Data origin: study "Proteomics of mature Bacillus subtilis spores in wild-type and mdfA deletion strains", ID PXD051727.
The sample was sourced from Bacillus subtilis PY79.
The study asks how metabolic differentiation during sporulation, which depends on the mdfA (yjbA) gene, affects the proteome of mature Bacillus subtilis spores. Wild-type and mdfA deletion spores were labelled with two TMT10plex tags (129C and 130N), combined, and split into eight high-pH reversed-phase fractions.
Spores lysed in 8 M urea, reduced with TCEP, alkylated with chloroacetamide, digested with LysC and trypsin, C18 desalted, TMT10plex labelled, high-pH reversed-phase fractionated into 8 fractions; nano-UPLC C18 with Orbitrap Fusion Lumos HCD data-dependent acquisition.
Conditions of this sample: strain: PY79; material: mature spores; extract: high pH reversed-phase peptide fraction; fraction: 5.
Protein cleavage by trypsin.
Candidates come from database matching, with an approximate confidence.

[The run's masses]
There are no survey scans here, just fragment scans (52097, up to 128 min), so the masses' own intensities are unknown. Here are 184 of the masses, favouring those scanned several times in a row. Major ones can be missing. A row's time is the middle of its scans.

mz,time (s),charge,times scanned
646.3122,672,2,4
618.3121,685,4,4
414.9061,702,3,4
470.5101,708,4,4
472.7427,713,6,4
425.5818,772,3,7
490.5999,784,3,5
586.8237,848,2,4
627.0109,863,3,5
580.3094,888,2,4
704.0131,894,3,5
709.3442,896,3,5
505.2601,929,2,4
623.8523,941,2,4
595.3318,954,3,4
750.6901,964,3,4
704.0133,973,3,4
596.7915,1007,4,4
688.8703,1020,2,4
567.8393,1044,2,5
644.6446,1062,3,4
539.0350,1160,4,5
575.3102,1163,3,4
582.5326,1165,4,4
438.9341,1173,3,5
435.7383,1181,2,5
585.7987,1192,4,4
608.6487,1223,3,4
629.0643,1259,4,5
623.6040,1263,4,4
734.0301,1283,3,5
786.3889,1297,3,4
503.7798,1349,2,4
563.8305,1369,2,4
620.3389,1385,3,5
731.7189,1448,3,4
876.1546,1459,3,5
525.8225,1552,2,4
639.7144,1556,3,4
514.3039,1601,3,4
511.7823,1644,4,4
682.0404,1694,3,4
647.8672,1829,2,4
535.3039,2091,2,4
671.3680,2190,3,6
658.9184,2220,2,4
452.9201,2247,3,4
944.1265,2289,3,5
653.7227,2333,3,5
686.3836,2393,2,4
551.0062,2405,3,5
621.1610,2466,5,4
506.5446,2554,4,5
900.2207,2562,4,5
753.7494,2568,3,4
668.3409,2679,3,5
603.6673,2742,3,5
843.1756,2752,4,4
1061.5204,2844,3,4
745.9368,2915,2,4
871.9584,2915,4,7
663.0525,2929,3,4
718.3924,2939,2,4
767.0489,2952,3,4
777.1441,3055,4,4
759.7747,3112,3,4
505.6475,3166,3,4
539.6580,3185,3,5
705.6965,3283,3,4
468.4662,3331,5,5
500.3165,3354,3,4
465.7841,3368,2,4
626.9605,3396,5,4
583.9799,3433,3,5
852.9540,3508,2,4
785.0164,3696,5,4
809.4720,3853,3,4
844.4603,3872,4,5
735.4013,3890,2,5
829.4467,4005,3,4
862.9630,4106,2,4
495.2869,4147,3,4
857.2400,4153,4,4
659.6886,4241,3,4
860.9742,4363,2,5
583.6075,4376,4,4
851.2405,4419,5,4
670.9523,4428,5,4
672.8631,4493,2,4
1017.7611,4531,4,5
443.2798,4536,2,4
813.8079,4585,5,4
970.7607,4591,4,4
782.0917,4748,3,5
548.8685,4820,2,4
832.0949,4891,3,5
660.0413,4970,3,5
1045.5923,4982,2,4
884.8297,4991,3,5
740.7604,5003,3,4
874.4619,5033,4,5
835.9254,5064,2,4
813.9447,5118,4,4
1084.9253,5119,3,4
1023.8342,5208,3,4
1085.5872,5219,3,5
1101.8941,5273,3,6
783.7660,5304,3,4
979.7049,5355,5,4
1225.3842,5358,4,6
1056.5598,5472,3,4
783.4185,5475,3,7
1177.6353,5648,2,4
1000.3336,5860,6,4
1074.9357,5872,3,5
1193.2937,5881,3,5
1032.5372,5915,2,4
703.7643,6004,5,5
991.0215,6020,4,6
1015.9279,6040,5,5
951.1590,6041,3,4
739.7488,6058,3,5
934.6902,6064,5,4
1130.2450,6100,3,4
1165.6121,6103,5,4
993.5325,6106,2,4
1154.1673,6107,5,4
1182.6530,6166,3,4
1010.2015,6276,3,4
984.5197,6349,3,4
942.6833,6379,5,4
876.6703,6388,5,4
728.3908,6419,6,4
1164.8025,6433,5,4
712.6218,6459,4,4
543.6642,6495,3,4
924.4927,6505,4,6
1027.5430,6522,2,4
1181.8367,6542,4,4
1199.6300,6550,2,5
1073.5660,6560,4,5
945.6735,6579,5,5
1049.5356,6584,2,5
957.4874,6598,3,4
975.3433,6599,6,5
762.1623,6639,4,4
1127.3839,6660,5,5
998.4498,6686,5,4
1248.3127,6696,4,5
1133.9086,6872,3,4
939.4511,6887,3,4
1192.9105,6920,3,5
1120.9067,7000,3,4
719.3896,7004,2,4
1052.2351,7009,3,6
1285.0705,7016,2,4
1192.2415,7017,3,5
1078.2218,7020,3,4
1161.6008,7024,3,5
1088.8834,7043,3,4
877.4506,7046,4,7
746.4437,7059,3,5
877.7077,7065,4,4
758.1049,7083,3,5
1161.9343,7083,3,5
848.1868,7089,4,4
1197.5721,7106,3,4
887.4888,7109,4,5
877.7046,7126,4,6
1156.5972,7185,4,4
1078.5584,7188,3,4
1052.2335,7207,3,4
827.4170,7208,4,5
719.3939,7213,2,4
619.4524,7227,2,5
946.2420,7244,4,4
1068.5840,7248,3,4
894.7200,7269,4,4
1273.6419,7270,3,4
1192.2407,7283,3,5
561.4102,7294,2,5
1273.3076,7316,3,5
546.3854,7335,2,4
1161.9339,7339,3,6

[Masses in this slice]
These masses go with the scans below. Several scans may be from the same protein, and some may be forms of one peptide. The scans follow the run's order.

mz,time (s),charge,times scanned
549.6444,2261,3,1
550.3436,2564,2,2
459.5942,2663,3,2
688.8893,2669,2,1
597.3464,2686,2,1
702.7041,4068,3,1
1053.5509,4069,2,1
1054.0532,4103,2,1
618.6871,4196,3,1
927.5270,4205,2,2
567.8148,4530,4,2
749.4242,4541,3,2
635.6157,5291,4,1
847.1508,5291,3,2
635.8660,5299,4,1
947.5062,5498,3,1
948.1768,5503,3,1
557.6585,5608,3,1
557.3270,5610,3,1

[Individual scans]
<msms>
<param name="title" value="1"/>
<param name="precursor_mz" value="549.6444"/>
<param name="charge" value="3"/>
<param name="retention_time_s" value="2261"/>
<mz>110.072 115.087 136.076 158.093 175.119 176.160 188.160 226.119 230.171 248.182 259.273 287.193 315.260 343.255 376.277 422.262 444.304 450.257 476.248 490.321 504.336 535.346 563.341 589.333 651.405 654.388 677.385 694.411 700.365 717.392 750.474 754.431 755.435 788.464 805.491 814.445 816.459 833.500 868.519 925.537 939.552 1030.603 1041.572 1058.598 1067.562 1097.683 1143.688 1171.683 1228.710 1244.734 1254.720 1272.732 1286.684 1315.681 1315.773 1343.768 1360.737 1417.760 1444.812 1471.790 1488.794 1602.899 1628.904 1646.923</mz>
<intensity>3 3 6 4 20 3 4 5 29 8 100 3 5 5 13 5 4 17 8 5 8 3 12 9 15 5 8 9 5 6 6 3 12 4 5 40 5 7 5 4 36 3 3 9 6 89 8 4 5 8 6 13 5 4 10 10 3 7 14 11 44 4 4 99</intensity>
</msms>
Best candidate: (tmt)-GYLNRPQLTAER
Confidence in the match: almost certain, 99%
Source protein: Surfactin synthase subunit 2 (srfAB, Q04747)
Assignments: Imm-Y = 136.076; y1-17 = 158.093; y1 = 175.119; whole tag = 230.171; b1 = 287.193; a2 = 422.262; b2 = 450.257; y4 = 476.248; a3 = 535.346; b3 = 563.341; y5 = 589.333; b4 = 677.385; y6-17 = 700.365; y6 = 717.392; y7 = 814.445; b5-17 = 816.459; a7 = 1030.603; b7-17 = 1041.572; b7 = 1058.598; y9-17 = 1067.562; a8 = 1143.688; b8 = 1171.683; a9 = 1244.734; b9-18 = 1254.720; b9 = 1272.732; a10 = 1315.773; b10 = 1343.768; y11 = 1360.737; precursor = 1646.923

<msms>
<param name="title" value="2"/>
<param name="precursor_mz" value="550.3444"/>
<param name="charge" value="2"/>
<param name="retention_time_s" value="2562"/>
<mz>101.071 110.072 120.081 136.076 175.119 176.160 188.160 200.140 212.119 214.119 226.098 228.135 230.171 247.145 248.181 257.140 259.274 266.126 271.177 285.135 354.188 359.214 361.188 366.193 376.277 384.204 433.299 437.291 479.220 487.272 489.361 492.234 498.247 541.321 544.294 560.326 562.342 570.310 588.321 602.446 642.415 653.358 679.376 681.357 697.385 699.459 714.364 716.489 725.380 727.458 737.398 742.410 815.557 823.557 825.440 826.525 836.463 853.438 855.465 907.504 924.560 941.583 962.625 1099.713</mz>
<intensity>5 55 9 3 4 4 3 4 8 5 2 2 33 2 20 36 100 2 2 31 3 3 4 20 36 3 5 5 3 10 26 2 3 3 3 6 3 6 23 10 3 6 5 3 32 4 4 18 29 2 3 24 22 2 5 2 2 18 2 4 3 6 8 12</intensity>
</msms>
Best candidate: HFVNIIK(tmt)
Confidence in the match: almost certain, 99%
Source protein: Surfactin synthase subunit 2 (srfAB, Q04747)
Assignments: Imm-H = 110.072; Imm-F = 120.081; whole tag = 230.171; a2 = 257.140; b2 = 285.135; int(FVN) = 361.188; b3-18 = 366.193; y1 = 376.277; b3 = 384.204; y2 = 489.361; b4 = 498.247; y3 = 602.446; y4-17 = 699.459; y4 = 716.489; y5 = 815.557; y6 = 962.625

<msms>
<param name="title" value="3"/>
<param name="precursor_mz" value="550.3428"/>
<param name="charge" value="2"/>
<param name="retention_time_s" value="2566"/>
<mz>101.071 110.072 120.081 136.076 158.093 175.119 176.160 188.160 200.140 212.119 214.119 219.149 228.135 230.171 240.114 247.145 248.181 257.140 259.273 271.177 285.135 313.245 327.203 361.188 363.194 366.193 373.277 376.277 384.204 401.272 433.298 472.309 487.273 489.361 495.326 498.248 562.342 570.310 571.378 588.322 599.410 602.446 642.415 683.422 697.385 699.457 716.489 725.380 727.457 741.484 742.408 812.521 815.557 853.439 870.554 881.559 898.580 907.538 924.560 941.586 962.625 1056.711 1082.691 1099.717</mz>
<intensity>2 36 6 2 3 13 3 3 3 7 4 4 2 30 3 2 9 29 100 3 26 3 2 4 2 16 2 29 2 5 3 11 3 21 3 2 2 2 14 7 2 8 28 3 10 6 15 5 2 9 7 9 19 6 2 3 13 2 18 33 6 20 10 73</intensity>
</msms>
Same precursor as scan 2 and at about the same time. The peaks in common include that scan's b3, b4, y1, y2, y3, y4, y5 and y6.
Best candidate: HFVNIIK(tmt)
Confidence in the match: almost certain, 99%
Source protein: Surfactin synthase subunit 2 (srfAB, Q04747)
Assignments: Imm-H = 110.072; Imm-F = 120.081; whole tag = 230.171; a2 = 257.140; b2 = 285.135; int(VNI) = 327.203; int(FVN) = 361.188; b3-18 = 366.193; y1 = 376.277; b3 = 384.204; y2 = 489.361; b4 = 498.248; y3 = 602.446; y4-17 = 699.457; y4 = 716.489; y5 = 815.557; y6 = 962.625

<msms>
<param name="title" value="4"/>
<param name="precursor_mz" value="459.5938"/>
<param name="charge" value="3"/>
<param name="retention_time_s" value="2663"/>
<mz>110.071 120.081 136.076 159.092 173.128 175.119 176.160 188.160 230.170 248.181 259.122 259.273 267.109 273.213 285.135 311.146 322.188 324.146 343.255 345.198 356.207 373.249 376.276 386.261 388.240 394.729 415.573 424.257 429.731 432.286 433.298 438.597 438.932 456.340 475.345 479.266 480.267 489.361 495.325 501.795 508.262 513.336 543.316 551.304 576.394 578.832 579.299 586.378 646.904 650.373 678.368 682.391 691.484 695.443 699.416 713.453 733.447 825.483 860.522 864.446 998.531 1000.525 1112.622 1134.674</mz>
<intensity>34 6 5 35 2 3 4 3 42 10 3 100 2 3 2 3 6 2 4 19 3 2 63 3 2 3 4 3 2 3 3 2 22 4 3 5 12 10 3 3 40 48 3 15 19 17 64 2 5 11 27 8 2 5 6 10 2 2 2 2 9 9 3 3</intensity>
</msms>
Best candidate: (tmt)-DYAVWHK(tmt)
Confidence in the match: almost certain, 99%
Source protein: Surfactin synthase subunit 2 (srfAB, Q04747)
Assignments: Imm-H = 110.071; Imm-Y = 136.076; Imm-W = 159.092; whole tag = 230.170; int(WH) = 324.146; b1 = 345.198; y1 = 376.276; a2 = 480.267; y2-18 = 495.325; b2 = 508.262; y2 = 513.336; a3 = 551.304; b3 = 579.299; a4 = 650.373; b4 = 678.368; y3-17 = 682.391; y3 = 699.416; b5 = 864.446

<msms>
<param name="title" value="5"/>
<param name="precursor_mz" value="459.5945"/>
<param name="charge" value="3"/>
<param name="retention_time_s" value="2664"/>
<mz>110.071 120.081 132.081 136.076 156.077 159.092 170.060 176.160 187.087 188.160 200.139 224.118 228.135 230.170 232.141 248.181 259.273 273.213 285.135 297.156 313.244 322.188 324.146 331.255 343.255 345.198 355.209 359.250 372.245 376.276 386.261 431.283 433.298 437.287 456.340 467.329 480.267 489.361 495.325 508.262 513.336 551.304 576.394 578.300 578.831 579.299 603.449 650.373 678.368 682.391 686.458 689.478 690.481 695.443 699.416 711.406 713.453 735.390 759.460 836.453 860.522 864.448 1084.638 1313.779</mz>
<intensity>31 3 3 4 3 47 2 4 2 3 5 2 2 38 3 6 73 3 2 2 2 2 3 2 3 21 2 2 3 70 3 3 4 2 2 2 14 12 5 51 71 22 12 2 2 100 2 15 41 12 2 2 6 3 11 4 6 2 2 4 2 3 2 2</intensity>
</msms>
The same precursor as scan 4 and at about the same time. Recurring here: that scan's b1, b2, b3, b4, b5, y1, y2 and y3.
Best candidate: (tmt)-DYAVWHK(tmt)
Confidence in the match: almost certain, 99%
Source protein: Surfactin synthase subunit 2 (srfAB, Q04747)
Assignments: Imm-H = 110.071; Imm-Y = 136.076; Imm-W = 159.092; whole tag = 230.170; int(WH) = 324.146; b1 = 345.198; y1-17 = 359.250; y1 = 376.276; a2 = 480.267; y2-18 = 495.325; b2 = 508.262; y2 = 513.336; a3 = 551.304; b3 = 579.299; a4 = 650.373; b4 = 678.368; y3-17 = 682.391; y3 = 699.416; a5 = 836.453; b5 = 864.448

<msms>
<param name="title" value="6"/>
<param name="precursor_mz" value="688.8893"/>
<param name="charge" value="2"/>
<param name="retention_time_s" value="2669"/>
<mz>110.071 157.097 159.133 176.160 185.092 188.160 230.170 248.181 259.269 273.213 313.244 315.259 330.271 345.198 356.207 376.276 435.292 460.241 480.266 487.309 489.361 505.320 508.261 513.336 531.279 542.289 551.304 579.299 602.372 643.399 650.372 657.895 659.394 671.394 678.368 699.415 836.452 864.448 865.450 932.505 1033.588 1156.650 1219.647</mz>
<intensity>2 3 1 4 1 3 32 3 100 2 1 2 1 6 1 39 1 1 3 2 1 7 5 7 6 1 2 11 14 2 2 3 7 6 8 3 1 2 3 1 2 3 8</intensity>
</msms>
Same neutral mass as scan 5, in a different charge state and at about the same time. The peaks in common include that scan's b1, b2, b3, b4, b5, y1, y2 and y3.
Best candidate: (tmt)-DYAVWHK(tmt)
Confidence in the match: almost certain, 99%
Source protein: Surfactin synthase subunit 2 (srfAB, Q04747)
Assignments: Imm-H = 110.071; whole tag = 230.170; b1 = 345.198; y1 = 376.276; a2 = 480.266; b2 = 508.261; y2 = 513.336; a3 = 551.304; b3 = 579.299; a4 = 650.372; b4 = 678.368; y3 = 699.415; a5 = 836.452; b5 = 864.448

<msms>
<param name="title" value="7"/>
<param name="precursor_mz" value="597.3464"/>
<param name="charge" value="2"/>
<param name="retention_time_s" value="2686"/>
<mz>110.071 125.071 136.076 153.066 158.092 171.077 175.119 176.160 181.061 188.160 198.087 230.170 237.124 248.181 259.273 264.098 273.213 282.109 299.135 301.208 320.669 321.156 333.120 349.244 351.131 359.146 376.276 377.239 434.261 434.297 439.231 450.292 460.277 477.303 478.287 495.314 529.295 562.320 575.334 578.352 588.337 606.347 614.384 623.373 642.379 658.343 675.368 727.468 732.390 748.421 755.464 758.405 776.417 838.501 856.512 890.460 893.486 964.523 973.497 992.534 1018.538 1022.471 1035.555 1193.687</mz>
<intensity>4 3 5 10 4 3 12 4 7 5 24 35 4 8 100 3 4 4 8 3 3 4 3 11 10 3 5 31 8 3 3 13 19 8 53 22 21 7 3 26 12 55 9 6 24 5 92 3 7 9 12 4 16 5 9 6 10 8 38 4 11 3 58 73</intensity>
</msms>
Best candidate: (tmt)-AGGNLLTYR
Confidence in the match: highly likely, 90%
Source protein: Surfactin synthase subunit 2 (srfAB, Q04747)
Assignments: Imm-Y = 136.076; y1-17 = 158.092; y1 = 175.119; whole tag = 230.170; a1 = 273.213; b1 = 301.208; y2-17 = 321.156; y3 = 439.231; b4 = 529.295; precursor-18^2 = 588.337; a5 = 614.384; b5 = 642.379; a6 = 727.468; b6 = 755.464; b7-18 = 838.501; b7 = 856.512; y8 = 893.486; precursor = 1193.687

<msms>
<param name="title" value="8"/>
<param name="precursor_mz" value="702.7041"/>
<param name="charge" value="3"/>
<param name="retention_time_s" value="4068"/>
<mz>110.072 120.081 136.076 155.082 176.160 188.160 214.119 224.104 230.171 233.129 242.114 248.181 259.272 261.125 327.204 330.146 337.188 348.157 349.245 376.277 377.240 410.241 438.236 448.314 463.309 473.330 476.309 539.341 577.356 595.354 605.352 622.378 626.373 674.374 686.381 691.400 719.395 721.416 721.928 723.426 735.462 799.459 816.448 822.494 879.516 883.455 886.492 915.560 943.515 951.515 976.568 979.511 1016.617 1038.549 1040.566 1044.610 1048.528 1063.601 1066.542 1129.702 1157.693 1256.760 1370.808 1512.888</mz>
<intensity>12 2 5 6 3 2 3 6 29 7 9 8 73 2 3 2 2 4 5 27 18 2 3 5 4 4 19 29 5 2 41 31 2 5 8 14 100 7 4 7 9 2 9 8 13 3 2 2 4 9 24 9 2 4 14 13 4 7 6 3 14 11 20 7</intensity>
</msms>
Best candidate: (tmt)-FVENPYSPGSLM(ox)YK(tmt)
Confidence in the match: almost certain, 99%
Source protein: Surfactin synthase subunit 2 (srfAB, Q04747)
Assignments: Imm-F = 120.081; Imm-Y = 136.076; int(PG) = 155.082; int(SPG-18) = 224.104; whole tag = 230.171; int(PY-28) = 233.129; int(SPG) = 242.114; int(PY) = 261.125; int(PYS-18) = 330.146; int(PYS) = 348.157; a1 = 349.245; y1 = 376.277; b1 = 377.240; a2 = 448.314; b2 = 476.309; y2 = 539.341; a3 = 577.356; b3 = 605.352; y3-64 = 622.378; y3 = 686.381; a4 = 691.400; b4 = 719.395; y4-64 = 735.462; y4 = 799.459; b5 = 816.448; y5-64 = 822.494; y6-64 = 879.516; y5 = 886.492; y6 = 943.515; a6 = 951.515; y7-64 = 976.568; b6 = 979.511; a7 = 1038.549; y7 = 1040.566; b7-18 = 1048.528; y8-64 = 1063.601; b7 = 1066.542

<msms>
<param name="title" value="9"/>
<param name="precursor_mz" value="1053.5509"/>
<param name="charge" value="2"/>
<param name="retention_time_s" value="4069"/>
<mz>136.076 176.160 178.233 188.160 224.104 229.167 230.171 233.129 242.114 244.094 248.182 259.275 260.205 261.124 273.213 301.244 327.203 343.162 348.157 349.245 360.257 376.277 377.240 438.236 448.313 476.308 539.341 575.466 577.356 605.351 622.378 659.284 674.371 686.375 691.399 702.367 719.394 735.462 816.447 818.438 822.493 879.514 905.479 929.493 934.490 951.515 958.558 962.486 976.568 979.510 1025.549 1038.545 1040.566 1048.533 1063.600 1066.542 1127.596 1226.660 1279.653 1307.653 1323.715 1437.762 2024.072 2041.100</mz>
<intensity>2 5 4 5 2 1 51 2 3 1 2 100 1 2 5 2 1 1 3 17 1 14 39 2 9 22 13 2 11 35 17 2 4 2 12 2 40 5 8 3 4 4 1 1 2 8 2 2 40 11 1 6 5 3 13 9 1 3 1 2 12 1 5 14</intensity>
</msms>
Same neutral mass as scan 8, at another charge and at about the same time. The peaks in common include scan 8's b4, b5, b6, b7, y1, y2, y3 and y7.
Best candidate: (tmt)-FVENPYSPGSLM(ox)YK(tmt)
Confidence in the match: almost certain, 99%
Source protein: Surfactin synthase subunit 2 (srfAB, Q04747)
Assignments: Imm-Y = 136.076; int(SPG-18) = 224.104; whole tag = 230.171; int(PY-28) = 233.129; int(SPG) = 242.114; int(EN) = 244.094; int(PY) = 261.124; int(VEN) = 343.162; int(PYS) = 348.157; a1 = 349.245; y1 = 376.277; b1 = 377.240; a2 = 448.313; b2 = 476.308; y2 = 539.341; a3 = 577.356; b3 = 605.351; y3-64 = 622.378; y3 = 686.375; a4 = 691.399; b4-17 = 702.367; b4 = 719.394; y4-64 = 735.462; b5 = 816.447; y5-64 = 822.493; y6-64 = 879.514; a6 = 951.515; b6-17 = 962.486; y7-64 = 976.568; b6 = 979.510; a7 = 1038.545; y7 = 1040.566; b7-18 = 1048.533; y8-64 = 1063.600; b7 = 1066.542; y8 = 1127.596; y9-64 = 1226.660; a10 = 1279.653; b10 = 1307.653; y10-64 = 1323.715; y11-64 = 1437.762

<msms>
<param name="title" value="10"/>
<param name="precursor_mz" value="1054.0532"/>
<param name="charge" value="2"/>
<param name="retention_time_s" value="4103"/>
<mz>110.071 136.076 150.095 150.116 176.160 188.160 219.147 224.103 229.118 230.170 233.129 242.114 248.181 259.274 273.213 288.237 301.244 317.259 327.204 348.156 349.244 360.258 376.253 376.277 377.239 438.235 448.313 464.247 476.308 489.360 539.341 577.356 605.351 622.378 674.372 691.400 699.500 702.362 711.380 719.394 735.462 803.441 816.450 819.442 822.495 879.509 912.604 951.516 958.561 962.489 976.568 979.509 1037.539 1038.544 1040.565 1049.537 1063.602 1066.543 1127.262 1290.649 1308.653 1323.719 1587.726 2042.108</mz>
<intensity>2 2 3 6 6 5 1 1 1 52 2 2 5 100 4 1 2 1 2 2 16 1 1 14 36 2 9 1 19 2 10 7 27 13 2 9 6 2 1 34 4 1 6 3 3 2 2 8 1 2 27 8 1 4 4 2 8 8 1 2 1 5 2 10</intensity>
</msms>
Best candidate: (tmt)-FVENPYSPGSLM(ox)YK(tmt) selected as M+1
Confidence in the match: highly likely, 90%
Next best: (tmt)-FVENPYSP(ox)GSLMYK(tmt) selected as M+1 (less likely, 10%)
The fragments leave the site open.
Source protein: Surfactin synthase subunit 2 (srfAB, Q04747)
Assignments (best match): Imm-Y = 136.076; int(SPG-18) = 224.103; whole tag = 230.170; int(SPG) = 242.114; int(PYS) = 348.156; a1 = 349.244; y1 = 376.277; b1 = 377.239; a2 = 448.313; b2 = 476.308; y2 = 539.341; a3 = 577.356; b3 = 605.351; y3-64 = 622.378; a4 = 691.400; b4-17 = 702.362; b4 = 719.394; y4-64 = 735.462; b5 = 816.450; y5-64 = 822.495; a6 = 951.516; b6-17 = 962.489; y7-64 = 976.568; b6 = 979.509; a7 = 1038.544; y7 = 1040.565; y8-64 = 1063.602; b7 = 1066.543; y10-64 = 1323.719

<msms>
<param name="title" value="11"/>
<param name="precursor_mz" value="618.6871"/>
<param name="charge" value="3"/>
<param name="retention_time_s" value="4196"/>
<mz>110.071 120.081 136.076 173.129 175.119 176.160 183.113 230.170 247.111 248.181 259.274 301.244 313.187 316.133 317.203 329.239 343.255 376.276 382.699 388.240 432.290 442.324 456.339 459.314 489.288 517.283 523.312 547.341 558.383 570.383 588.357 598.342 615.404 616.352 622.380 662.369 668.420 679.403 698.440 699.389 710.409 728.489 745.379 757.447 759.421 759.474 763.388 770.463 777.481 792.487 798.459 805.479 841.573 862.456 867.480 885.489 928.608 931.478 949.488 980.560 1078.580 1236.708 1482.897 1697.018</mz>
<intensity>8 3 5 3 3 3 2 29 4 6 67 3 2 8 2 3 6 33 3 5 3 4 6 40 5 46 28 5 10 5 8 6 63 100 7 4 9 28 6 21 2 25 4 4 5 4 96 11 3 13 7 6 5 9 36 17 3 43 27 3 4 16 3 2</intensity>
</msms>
Best candidate: (tmt)-SAEVM(ox)VSILGVM(ox)K(tmt)
Confidence in the match: almost certain, 99%
Source protein: Surfactin synthase subunit 2 (srfAB, Q04747)
Assignments: whole tag = 230.170; int(VM(ox)) = 247.111; b1 = 317.203; y1 = 376.276; b2 = 388.240; y2-64 = 459.314; a3 = 489.288; b3 = 517.283; y2 = 523.312; y3-64 = 558.383; a4 = 588.357; b4-18 = 598.342; y4-64 = 615.404; b4 = 616.352; y3 = 622.380; y4 = 679.403; b5-64 = 699.389; y5-64 = 728.489; b5-18 = 745.379; b5 = 763.388; y5 = 792.487; b6-64 = 798.459; y6-64 = 841.573; b6 = 862.456; b7-64 = 885.489; y7-64 = 928.608; b7-18 = 931.478; b7 = 949.488

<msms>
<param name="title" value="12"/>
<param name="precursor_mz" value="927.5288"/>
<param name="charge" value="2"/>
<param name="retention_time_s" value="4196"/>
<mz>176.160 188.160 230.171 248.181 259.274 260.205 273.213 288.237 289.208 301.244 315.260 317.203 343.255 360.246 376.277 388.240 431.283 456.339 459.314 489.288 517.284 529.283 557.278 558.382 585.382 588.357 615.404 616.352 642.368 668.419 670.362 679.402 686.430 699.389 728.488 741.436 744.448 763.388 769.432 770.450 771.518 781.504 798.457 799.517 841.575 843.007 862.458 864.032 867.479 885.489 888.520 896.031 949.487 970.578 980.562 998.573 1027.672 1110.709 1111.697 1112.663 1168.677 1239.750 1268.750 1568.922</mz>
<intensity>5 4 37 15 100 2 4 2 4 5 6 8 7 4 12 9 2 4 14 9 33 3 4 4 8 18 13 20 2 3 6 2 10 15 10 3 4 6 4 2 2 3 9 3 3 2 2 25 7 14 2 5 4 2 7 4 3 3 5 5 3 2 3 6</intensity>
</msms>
Same neutral mass as scan 11, at another charge and at about the same time. Recurring here: scan 11's b2, b3, b4, b5, b6, b7, y1 and y4.
Best candidate: (tmt)-SAEVM(ox)VSILGVM(ox)K(tmt)
Confidence in the match: almost certain, 99%
Source protein: Surfactin synthase subunit 2 (srfAB, Q04747)
Assignments: whole tag = 230.171; a1 = 289.208; b1 = 317.203; a2 = 360.246; y1 = 376.277; b2 = 388.240; y2-64 = 459.314; a3 = 489.288; b3 = 517.284; y3-64 = 558.382; a4 = 588.357; y4-64 = 615.404; b4 = 616.352; y4 = 679.402; b5-64 = 699.389; y5-64 = 728.488; b5 = 763.388; y12^2 = 769.432; b6-64 = 798.457; y6-64 = 841.575; b6 = 862.458; b7-64 = 885.489; b7 = 949.487; b8-64 = 998.573; y8-64 = 1027.672; b10-64 = 1168.677

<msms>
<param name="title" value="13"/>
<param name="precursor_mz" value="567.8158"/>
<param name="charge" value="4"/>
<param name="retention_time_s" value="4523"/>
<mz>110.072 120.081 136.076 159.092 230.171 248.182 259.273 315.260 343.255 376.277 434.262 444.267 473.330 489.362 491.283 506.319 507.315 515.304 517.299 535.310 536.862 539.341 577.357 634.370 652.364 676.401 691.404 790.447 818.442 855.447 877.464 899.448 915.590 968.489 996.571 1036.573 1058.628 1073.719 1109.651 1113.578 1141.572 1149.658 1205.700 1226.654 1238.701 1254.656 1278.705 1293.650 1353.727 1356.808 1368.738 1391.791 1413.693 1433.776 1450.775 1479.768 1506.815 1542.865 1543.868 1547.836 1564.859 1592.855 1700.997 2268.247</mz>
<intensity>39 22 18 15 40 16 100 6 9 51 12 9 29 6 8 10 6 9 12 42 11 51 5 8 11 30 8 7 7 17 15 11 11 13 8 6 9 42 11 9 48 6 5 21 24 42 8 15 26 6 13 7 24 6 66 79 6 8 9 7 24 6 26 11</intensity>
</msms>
Best candidate: (tmt)-IYQGADLELPQIHYK(tmt), carrying a sodium ion in place of a proton (+21.982 Da) at an undetermined site
Confidence in the match: highly likely, 90%
Source protein: Surfactin synthase subunit 2 (srfAB, Q04747)
Assignments: Imm-H = 110.072; Imm-Y = 136.076; whole tag = 230.171; a1 = 315.260; b1 = 343.255; y1 = 376.277; b2 = 506.319; y2 = 539.341; y3 = 676.401; b4 = 691.404; b6 = 877.464; a8 = 1113.578; b8 = 1141.572; b9 = 1254.656; y8 = 1278.705; y9 = 1391.791; b11 = 1479.768; y10 = 1506.815; a12 = 1564.859; b12 = 1592.855; precursor = 2268.247

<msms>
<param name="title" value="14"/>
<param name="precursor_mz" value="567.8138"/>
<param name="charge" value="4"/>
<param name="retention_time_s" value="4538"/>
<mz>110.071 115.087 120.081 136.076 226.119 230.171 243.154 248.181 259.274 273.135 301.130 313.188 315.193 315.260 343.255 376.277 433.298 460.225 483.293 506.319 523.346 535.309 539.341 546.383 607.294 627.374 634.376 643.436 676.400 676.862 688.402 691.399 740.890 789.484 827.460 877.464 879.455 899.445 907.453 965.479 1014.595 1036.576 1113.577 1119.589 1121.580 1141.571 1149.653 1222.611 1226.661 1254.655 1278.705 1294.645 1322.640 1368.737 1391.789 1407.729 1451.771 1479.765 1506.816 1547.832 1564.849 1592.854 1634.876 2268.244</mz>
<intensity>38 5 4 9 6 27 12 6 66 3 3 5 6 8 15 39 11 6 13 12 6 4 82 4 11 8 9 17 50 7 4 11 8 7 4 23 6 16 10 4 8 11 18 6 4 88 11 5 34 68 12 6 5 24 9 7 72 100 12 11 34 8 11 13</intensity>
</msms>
The same precursor as scan 13 and at about the same time. Recurring here: scan 13's b11, b12, y1, y2, y3, y8, y9 and y10.
Best candidate: (tmt)-IYQGADLELPQIHYK(tmt) with a sodium ion in place of a proton (+21.982 Da) (unlocalised)
Confidence in the match: highly likely, 90%
Source protein: Surfactin synthase subunit 2 (srfAB, Q04747)
Assignments: Imm-H = 110.071; Imm-Y = 136.076; int(PQ) = 226.119; whole tag = 230.171; int(HY-28) = 273.135; int(HY) = 301.130; a1 = 315.260; b1 = 343.255; y1 = 376.277; b2 = 506.319; y2 = 539.341; b3 = 634.376; y3 = 676.400; b4 = 691.399; y4 = 789.484; b6 = 877.464; y6 = 1014.595; a8 = 1113.577; b8 = 1141.571; a9 = 1226.661; b9 = 1254.655; y8 = 1278.705; y9 = 1391.789; a11 = 1451.771; b11 = 1479.765; y10 = 1506.816; a12 = 1564.849; b12 = 1592.854; y12 = 1634.876; precursor = 2268.244

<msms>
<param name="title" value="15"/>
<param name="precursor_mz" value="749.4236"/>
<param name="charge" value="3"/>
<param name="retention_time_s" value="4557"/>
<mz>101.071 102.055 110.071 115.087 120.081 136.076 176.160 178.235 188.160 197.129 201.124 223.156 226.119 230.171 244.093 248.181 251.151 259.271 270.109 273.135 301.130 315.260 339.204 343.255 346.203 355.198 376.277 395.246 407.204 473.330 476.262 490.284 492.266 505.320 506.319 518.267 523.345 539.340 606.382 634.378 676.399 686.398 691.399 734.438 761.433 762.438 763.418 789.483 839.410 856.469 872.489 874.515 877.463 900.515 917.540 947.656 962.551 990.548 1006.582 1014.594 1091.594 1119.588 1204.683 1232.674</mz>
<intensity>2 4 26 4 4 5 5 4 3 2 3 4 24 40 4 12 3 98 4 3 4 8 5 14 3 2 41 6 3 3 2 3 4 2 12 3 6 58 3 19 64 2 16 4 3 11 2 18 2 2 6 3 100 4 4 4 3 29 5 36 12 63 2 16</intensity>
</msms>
Compared with scan 14, this peptide measures about 21.98 Da lighter. Recurring here: scan 14's b3, b4, b6, y1, y2, y3, y4 and y6. Shifted by that mass: scan 14's b8 to 1119.588, b9 to 1232.674.
Best candidate: (tmt)-IYQGADLELPQIHYK(tmt)
Confidence in the match: almost certain, 99%
Source protein: Surfactin synthase subunit 2 (srfAB, Q04747)
Assignments: Imm-Q = 101.071; Imm-E = 102.055; Imm-H = 110.071; Imm-Y = 136.076; int(IH-28) = 223.156; int(PQ) = 226.119; whole tag = 230.171; int(GAD) = 244.093; int(IH) = 251.151; int(HY-28) = 273.135; int(HY) = 301.130; a1 = 315.260; int(LPQ) = 339.204; b1 = 343.255; y1 = 376.277; y4^2 = 395.246; int(PQIH) = 476.262; b2 = 506.319; y2 = 539.340; a3 = 606.382; b3 = 634.378; y3 = 676.399; b4 = 691.399; a5 = 734.438; b5 = 762.438; y4 = 789.483; b6 = 877.463; y5-17 = 900.515; y5 = 917.540; a7 = 962.551; b7 = 990.548; y6 = 1014.594; a8 = 1091.594; b8 = 1119.588; a9 = 1204.683; b9 = 1232.674

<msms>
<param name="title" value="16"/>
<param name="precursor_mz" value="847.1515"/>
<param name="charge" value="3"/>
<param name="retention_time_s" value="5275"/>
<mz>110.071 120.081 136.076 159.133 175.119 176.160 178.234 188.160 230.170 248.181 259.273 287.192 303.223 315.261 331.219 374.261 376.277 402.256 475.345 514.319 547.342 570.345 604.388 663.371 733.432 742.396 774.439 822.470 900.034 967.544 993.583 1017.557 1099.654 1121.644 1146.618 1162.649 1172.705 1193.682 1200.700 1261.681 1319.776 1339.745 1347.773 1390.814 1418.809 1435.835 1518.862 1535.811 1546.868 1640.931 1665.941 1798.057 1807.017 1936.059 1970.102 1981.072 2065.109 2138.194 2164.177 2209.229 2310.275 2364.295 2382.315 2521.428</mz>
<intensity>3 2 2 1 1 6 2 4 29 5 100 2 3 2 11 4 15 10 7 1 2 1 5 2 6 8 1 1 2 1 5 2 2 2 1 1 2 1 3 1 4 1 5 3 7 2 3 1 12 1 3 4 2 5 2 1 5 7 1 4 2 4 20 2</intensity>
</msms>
Best candidate: (tmt)-TAPAGDK(tmt)TFAQFLEEVK(tmt)
Confidence in the match: almost certain, 99%
Source protein: Surfactin synthase subunit 2 (srfAB, Q04747)
Assignments: Imm-F = 120.081; whole tag = 230.170; a1 = 303.223; b1 = 331.219; a2 = 374.261; y1 = 376.277; b2 = 402.256; y2 = 475.345; b4 = 570.345; y3 = 604.388; y4 = 733.432; b6 = 742.396; y6 = 993.583; b7 = 1099.654; y7 = 1121.644; a8 = 1172.705; b8 = 1200.700; a9 = 1319.776; y9 = 1339.745; b9 = 1347.773; a10 = 1390.814; b10 = 1418.809; a11 = 1518.862; b11 = 1546.868; y11 = 1798.057; b13 = 1807.017; b14 = 1936.059; y13 = 1970.102; b15 = 2065.109; y15 = 2138.194; b16 = 2164.177; y16 = 2209.229

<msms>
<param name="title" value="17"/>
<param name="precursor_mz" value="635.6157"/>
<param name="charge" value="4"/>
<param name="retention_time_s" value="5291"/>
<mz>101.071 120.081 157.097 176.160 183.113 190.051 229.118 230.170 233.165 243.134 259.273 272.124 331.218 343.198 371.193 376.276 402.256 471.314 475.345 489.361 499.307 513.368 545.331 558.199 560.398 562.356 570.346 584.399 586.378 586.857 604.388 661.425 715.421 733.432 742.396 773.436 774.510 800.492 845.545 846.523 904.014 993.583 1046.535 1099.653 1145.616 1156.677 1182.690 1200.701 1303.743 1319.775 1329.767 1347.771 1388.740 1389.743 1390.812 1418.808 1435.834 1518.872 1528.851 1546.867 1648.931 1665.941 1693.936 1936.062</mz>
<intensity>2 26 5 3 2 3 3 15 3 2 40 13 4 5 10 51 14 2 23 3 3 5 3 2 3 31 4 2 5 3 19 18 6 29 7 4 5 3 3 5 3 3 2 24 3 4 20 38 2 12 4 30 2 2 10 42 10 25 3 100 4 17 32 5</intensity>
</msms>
The same neutral mass as scan 16, at another charge and at about the same time. Recurring here: scan 16's b10, b11, b14, y1, y2, y3, y4 and y6.
Best candidate: (tmt)-TAPAGDK(tmt)TFAQFLEEVK(tmt)
Confidence in the match: almost certain, 99%
Source protein: Surfactin synthase subunit 2 (srfAB, Q04747)
Assignments: Imm-Q = 101.071; Imm-F = 120.081; int(EV) = 229.118; whole tag = 230.170; int(LE) = 243.134; b1 = 331.218; y1 = 376.276; b2 = 402.256; a3 = 471.314; y2 = 475.345; b3 = 499.307; b4 = 570.346; y3-18 = 586.378; y3 = 604.388; y4-18 = 715.421; y4 = 733.432; b6 = 742.396; y5 = 846.523; b13^2 = 904.014; y6 = 993.583; b7 = 1099.653; b8-18 = 1182.690; b8 = 1200.701; a9 = 1319.775; b9-18 = 1329.767; b9 = 1347.771; a10 = 1390.812; b10 = 1418.808; a11 = 1518.872; b11-18 = 1528.851; b11 = 1546.867; a12 = 1665.941; b12 = 1693.936; b14 = 1936.062

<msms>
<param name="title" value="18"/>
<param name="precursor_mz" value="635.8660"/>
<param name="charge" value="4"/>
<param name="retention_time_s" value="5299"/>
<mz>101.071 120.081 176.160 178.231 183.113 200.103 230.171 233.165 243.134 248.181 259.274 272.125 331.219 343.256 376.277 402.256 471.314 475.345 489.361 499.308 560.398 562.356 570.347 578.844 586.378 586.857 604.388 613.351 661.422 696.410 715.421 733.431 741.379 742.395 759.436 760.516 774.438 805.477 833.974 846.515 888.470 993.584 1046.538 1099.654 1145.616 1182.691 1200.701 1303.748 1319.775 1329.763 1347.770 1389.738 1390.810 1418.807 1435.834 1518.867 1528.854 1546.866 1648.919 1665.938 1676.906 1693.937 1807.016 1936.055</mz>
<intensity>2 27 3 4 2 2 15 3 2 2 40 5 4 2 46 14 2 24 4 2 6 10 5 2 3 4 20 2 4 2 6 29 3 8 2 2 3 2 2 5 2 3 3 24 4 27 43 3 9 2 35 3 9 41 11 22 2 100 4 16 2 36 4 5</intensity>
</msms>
Best candidate: (tmt)-TAPAGDK(tmt)TFAQFLEEVK(tmt) selected as M+1
Confidence in the match: almost certain, 99%
Source protein: Surfactin synthase subunit 2 (srfAB, Q04747)
Assignments: Imm-Q = 101.071; Imm-F = 120.081; int(AQ) = 200.103; whole tag = 230.171; int(LE) = 243.134; b1 = 331.219; y1 = 376.277; b2 = 402.256; a3 = 471.314; y2 = 475.345; b3 = 499.308; b4 = 570.347; y3-18 = 586.378; y3 = 604.388; y4-18 = 715.421; y4 = 733.431; b6 = 742.395; y5 = 846.515; y6 = 993.584; b7 = 1099.654; b8-18 = 1182.691; b8 = 1200.701; a9 = 1319.775; b9-18 = 1329.763; b9 = 1347.770; a10 = 1390.810; b10 = 1418.807; a11 = 1518.867; b11-18 = 1528.854; b11 = 1546.866; a12 = 1665.938; b12-17 = 1676.906; b12 = 1693.937; b13 = 1807.016; b14 = 1936.055

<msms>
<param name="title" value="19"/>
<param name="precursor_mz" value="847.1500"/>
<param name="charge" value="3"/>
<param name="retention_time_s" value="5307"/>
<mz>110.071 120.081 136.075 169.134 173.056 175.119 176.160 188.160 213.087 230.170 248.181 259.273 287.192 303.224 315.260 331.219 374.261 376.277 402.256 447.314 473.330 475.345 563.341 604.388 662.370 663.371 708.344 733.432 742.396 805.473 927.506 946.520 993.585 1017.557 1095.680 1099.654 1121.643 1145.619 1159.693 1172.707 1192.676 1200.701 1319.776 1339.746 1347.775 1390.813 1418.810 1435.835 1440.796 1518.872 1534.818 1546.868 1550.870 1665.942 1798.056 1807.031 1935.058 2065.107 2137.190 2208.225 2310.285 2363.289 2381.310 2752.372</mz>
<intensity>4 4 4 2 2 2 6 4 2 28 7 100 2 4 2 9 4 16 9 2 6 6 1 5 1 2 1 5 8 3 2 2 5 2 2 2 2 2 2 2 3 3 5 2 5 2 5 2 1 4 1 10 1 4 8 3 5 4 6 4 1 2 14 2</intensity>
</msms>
The same precursor as scan 16. Recurring here: that scan's y1, y2, y3, y4, y6, y7, y9 and y11.
Best candidate: (tmt)-TAPAGDK(tmt)TFAQFLEEVK(tmt)
Confidence in the match: almost certain, 99%
Source protein: Surfactin synthase subunit 2 (srfAB, Q04747)
Assignments: Imm-F = 120.081; whole tag = 230.170; a1 = 303.224; b1 = 331.219; a2 = 374.261; y1 = 376.277; b2 = 402.256; y2 = 475.345; y3 = 604.388; y4 = 733.432; b6 = 742.396; y6 = 993.585; b7 = 1099.654; y7 = 1121.643; a8 = 1172.707; y8 = 1192.676; b8 = 1200.701; a9 = 1319.776; y9 = 1339.746; b9 = 1347.775; a10 = 1390.813; b10 = 1418.810; y10 = 1440.796; a11 = 1518.872; b11 = 1546.868; y11 = 1798.056; b13 = 1807.031; b15 = 2065.107

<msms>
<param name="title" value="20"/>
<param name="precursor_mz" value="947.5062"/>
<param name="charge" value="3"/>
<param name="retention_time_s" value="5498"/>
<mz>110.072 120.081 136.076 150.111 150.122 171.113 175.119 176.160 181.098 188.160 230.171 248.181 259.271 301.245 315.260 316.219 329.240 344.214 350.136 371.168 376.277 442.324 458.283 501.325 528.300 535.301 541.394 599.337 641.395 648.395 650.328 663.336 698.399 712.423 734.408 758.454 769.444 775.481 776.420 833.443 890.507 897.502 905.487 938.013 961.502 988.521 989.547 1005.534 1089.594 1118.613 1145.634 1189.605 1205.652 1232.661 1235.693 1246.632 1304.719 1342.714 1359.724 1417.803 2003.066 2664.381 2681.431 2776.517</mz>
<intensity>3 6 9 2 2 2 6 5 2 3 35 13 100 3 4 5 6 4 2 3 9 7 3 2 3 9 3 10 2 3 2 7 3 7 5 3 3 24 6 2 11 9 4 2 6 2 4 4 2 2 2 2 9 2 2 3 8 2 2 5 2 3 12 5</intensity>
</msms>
Best candidate: (tmt)-NM(ox)TAIGQYEGIIVSLDDGK(tmt)WR
Confidence in the match: almost certain, 99%
Source protein: Surfactin synthase subunit 2 (srfAB, Q04747)
Assignments: Imm-Y = 136.076; y1 = 175.119; whole tag = 230.171; a1 = 316.219; b1 = 344.214; int(YEG) = 350.136; b3-64 = 528.300; b4-64 = 599.337; b4 = 663.336; b5-64 = 712.423; y4-17 = 758.454; b6-64 = 769.444; y4 = 775.481; b5 = 776.420; b6 = 833.443; y5 = 890.507; b7-64 = 897.502; b7 = 961.502; y6 = 1005.534; y17^2 = 1089.594; y7 = 1118.613; b9-64 = 1189.605; y8 = 1205.652; b10-64 = 1246.632; y9 = 1304.719; y10 = 1417.803

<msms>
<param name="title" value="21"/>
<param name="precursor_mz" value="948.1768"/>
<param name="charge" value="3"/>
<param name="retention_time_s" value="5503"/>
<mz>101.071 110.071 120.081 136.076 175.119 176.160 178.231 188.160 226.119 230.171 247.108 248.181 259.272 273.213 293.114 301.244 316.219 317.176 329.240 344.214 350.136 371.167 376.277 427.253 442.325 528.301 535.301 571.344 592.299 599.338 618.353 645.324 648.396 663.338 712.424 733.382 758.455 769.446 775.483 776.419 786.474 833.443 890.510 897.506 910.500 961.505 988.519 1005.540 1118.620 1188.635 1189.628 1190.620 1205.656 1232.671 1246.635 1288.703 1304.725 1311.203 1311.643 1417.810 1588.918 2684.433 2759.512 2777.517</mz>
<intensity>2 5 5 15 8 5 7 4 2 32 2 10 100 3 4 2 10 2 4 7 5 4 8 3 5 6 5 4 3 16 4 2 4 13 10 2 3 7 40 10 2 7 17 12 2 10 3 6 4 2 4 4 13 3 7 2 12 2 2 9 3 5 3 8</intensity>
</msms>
Best candidate: (tmt)-NM(ox)TAIGQYEGIIVSLDDGK(tmt)WR selected as M+2
Confidence in the match: almost certain, 99%
Source protein: Surfactin synthase subunit 2 (srfAB, Q04747)
Assignments: Imm-Q = 101.071; Imm-Y = 136.076; y1 = 175.119; whole tag = 230.171; a1 = 316.219; b1 = 344.214; int(YEG) = 350.136; b2-64 = 427.253; b3-64 = 528.301; b3 = 592.299; b4-64 = 599.338; b4-18 = 645.324; b4 = 663.338; b5-64 = 712.424; y4-17 = 758.455; b6-64 = 769.446; y4 = 775.483; b5 = 776.419; b6 = 833.443; y5 = 890.510; b7-64 = 897.506; b7 = 961.505; y6-17 = 988.519; y6 = 1005.540; y7 = 1118.620; y8-17 = 1188.635; y8 = 1205.656; b10-64 = 1246.635; y9 = 1304.725; y10 = 1417.810

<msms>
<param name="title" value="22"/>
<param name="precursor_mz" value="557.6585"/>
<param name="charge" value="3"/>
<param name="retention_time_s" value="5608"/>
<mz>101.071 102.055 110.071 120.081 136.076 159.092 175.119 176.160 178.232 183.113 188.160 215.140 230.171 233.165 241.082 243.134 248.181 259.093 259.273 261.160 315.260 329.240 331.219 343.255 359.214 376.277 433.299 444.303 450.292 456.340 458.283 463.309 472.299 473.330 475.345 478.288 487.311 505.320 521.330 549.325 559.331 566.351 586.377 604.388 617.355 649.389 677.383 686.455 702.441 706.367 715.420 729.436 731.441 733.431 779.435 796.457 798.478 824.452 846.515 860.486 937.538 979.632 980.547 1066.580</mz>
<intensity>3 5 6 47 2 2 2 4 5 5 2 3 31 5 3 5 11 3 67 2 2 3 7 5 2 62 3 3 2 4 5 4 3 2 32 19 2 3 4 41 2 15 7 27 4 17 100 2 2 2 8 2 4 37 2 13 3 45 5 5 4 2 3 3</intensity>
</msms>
Best candidate: (tmt)-TFAQFLEEVK(tmt) selected as M+1
Confidence in the match: almost certain, 99%
Source protein: Surfactin synthase subunit 2 (srfAB, Q04747)
Assignments: Imm-Q = 101.071; Imm-E = 102.055; Imm-F = 120.081; int(LE-28) = 215.140; whole tag = 230.171; int(FL-28) = 233.165; int(EE-18) = 241.082; int(LE) = 243.134; int(EE) = 259.093; int(FL) = 261.160; b1 = 331.219; y1 = 376.277; a2 = 450.292; y2 = 475.345; b2 = 478.288; a3 = 521.330; b3 = 549.325; y3-18 = 586.377; y3 = 604.388; a4 = 649.389; b4 = 677.383; y4-18 = 715.420; y4 = 733.431; a5 = 796.457; b5 = 824.452; y5 = 846.515; b6 = 937.538; b7 = 1066.580

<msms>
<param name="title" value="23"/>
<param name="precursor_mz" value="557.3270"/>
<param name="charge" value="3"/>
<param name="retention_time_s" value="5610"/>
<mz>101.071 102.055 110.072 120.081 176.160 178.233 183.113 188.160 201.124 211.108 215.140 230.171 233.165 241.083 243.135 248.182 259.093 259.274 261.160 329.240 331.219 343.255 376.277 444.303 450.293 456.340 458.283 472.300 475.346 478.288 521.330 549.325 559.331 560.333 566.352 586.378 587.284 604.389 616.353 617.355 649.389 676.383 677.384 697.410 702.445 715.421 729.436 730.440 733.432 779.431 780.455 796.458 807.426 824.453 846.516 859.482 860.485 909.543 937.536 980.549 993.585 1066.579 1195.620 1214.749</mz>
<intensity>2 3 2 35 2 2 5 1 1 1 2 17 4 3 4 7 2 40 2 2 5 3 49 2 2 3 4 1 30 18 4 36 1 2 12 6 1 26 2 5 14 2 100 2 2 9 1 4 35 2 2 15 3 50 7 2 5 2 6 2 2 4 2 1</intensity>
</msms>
Against scan 19, the neutral mass is about 869.47 Da lighter. Shared peaks include scan 19's b1, y1, y2, y3, y4 and y6. Moved by the same mass: that scan's b11 to 677.384 (b4 here), b15 to 1195.620 (b8 here).
Best candidate: (tmt)-TFAQFLEEVK(tmt)
Confidence in the match: highly likely, 90%
Source protein: Surfactin synthase subunit 2 (srfAB, Q04747)
Assignments: Imm-Q = 101.071; Imm-E = 102.055; Imm-F = 120.081; int(LE-28) = 215.140; whole tag = 230.171; int(FL-28) = 233.165; int(EE-18) = 241.083; int(LE) = 243.135; int(EE) = 259.093; int(FL) = 261.160; b1 = 331.219; y1 = 376.277; a2 = 450.293; y2 = 475.346; b2 = 478.288; a3 = 521.330; b3 = 549.325; y3-18 = 586.378; y3 = 604.389; a4 = 649.389; b4 = 677.384; y4-18 = 715.421; y4 = 733.432; a5 = 796.458; b5-17 = 807.426; b5 = 824.453; y5 = 846.516; a6 = 909.543; b6 = 937.536; y6 = 993.585; b7 = 1066.579; b8 = 1195.620

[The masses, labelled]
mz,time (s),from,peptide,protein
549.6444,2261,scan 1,(tmt)-GYLNRPQLTAER,srfAB
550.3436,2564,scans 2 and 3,HFVNIIK(tmt),srfAB
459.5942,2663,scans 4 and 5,(tmt)-DYAVWHK(tmt),srfAB
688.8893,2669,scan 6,(tmt)-DYAVWHK(tmt),srfAB
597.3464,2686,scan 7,(tmt)-AGGNLLTYR,srfAB
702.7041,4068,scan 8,(tmt)-FVENPYSPGSLM(ox)YK(tmt),srfAB
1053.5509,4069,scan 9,(tmt)-FVENPYSPGSLM(ox)YK(tmt),srfAB
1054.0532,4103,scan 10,(tmt)-FVENPYSPGSLM(ox)YK(tmt) selected as M+1 (site uncertain),srfAB
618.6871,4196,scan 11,(tmt)-SAEVM(ox)VSILGVM(ox)K(tmt),srfAB
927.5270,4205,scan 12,(tmt)-SAEVM(ox)VSILGVM(ox)K(tmt),srfAB
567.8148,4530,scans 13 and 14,(tmt)-IYQGADLELPQIHYK(tmt) with a sodium ion in place of a proton (+21.982 Da); the site is not settled,srfAB
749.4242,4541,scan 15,(tmt)-IYQGADLELPQIHYK(tmt),srfAB
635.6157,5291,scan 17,(tmt)-TAPAGDK(tmt)TFAQFLEEVK(tmt),srfAB
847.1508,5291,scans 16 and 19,(tmt)-TAPAGDK(tmt)TFAQFLEEVK(tmt),srfAB
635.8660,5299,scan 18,(tmt)-TAPAGDK(tmt)TFAQFLEEVK(tmt) selected as M+1,srfAB
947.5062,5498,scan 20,(tmt)-NM(ox)TAIGQYEGIIVSLDDGK(tmt)WR,srfAB
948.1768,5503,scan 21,(tmt)-NM(ox)TAIGQYEGIIVSLDDGK(tmt)WR selected as M+2,srfAB
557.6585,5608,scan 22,(tmt)-TFAQFLEEVK(tmt) selected as M+1,srfAB
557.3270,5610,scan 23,(tmt)-TFAQFLEEVK(tmt),srfAB

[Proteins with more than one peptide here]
- Scans 1, 2, 3, 4, 5, 6, 7, 8, 9, 10, 11, 12, 13, 14, 15, 16, 17, 18, 19, 20, 21, 22 and 23: 10 peptides of Surfactin synthase subunit 2 (srfAB, Q04747). These scans cover residues 1201-1222, 1337-1353, 1454-1460, 1517-1525, 1556-1568, 1603-1623 and 1853-1878 of its 3583 residues.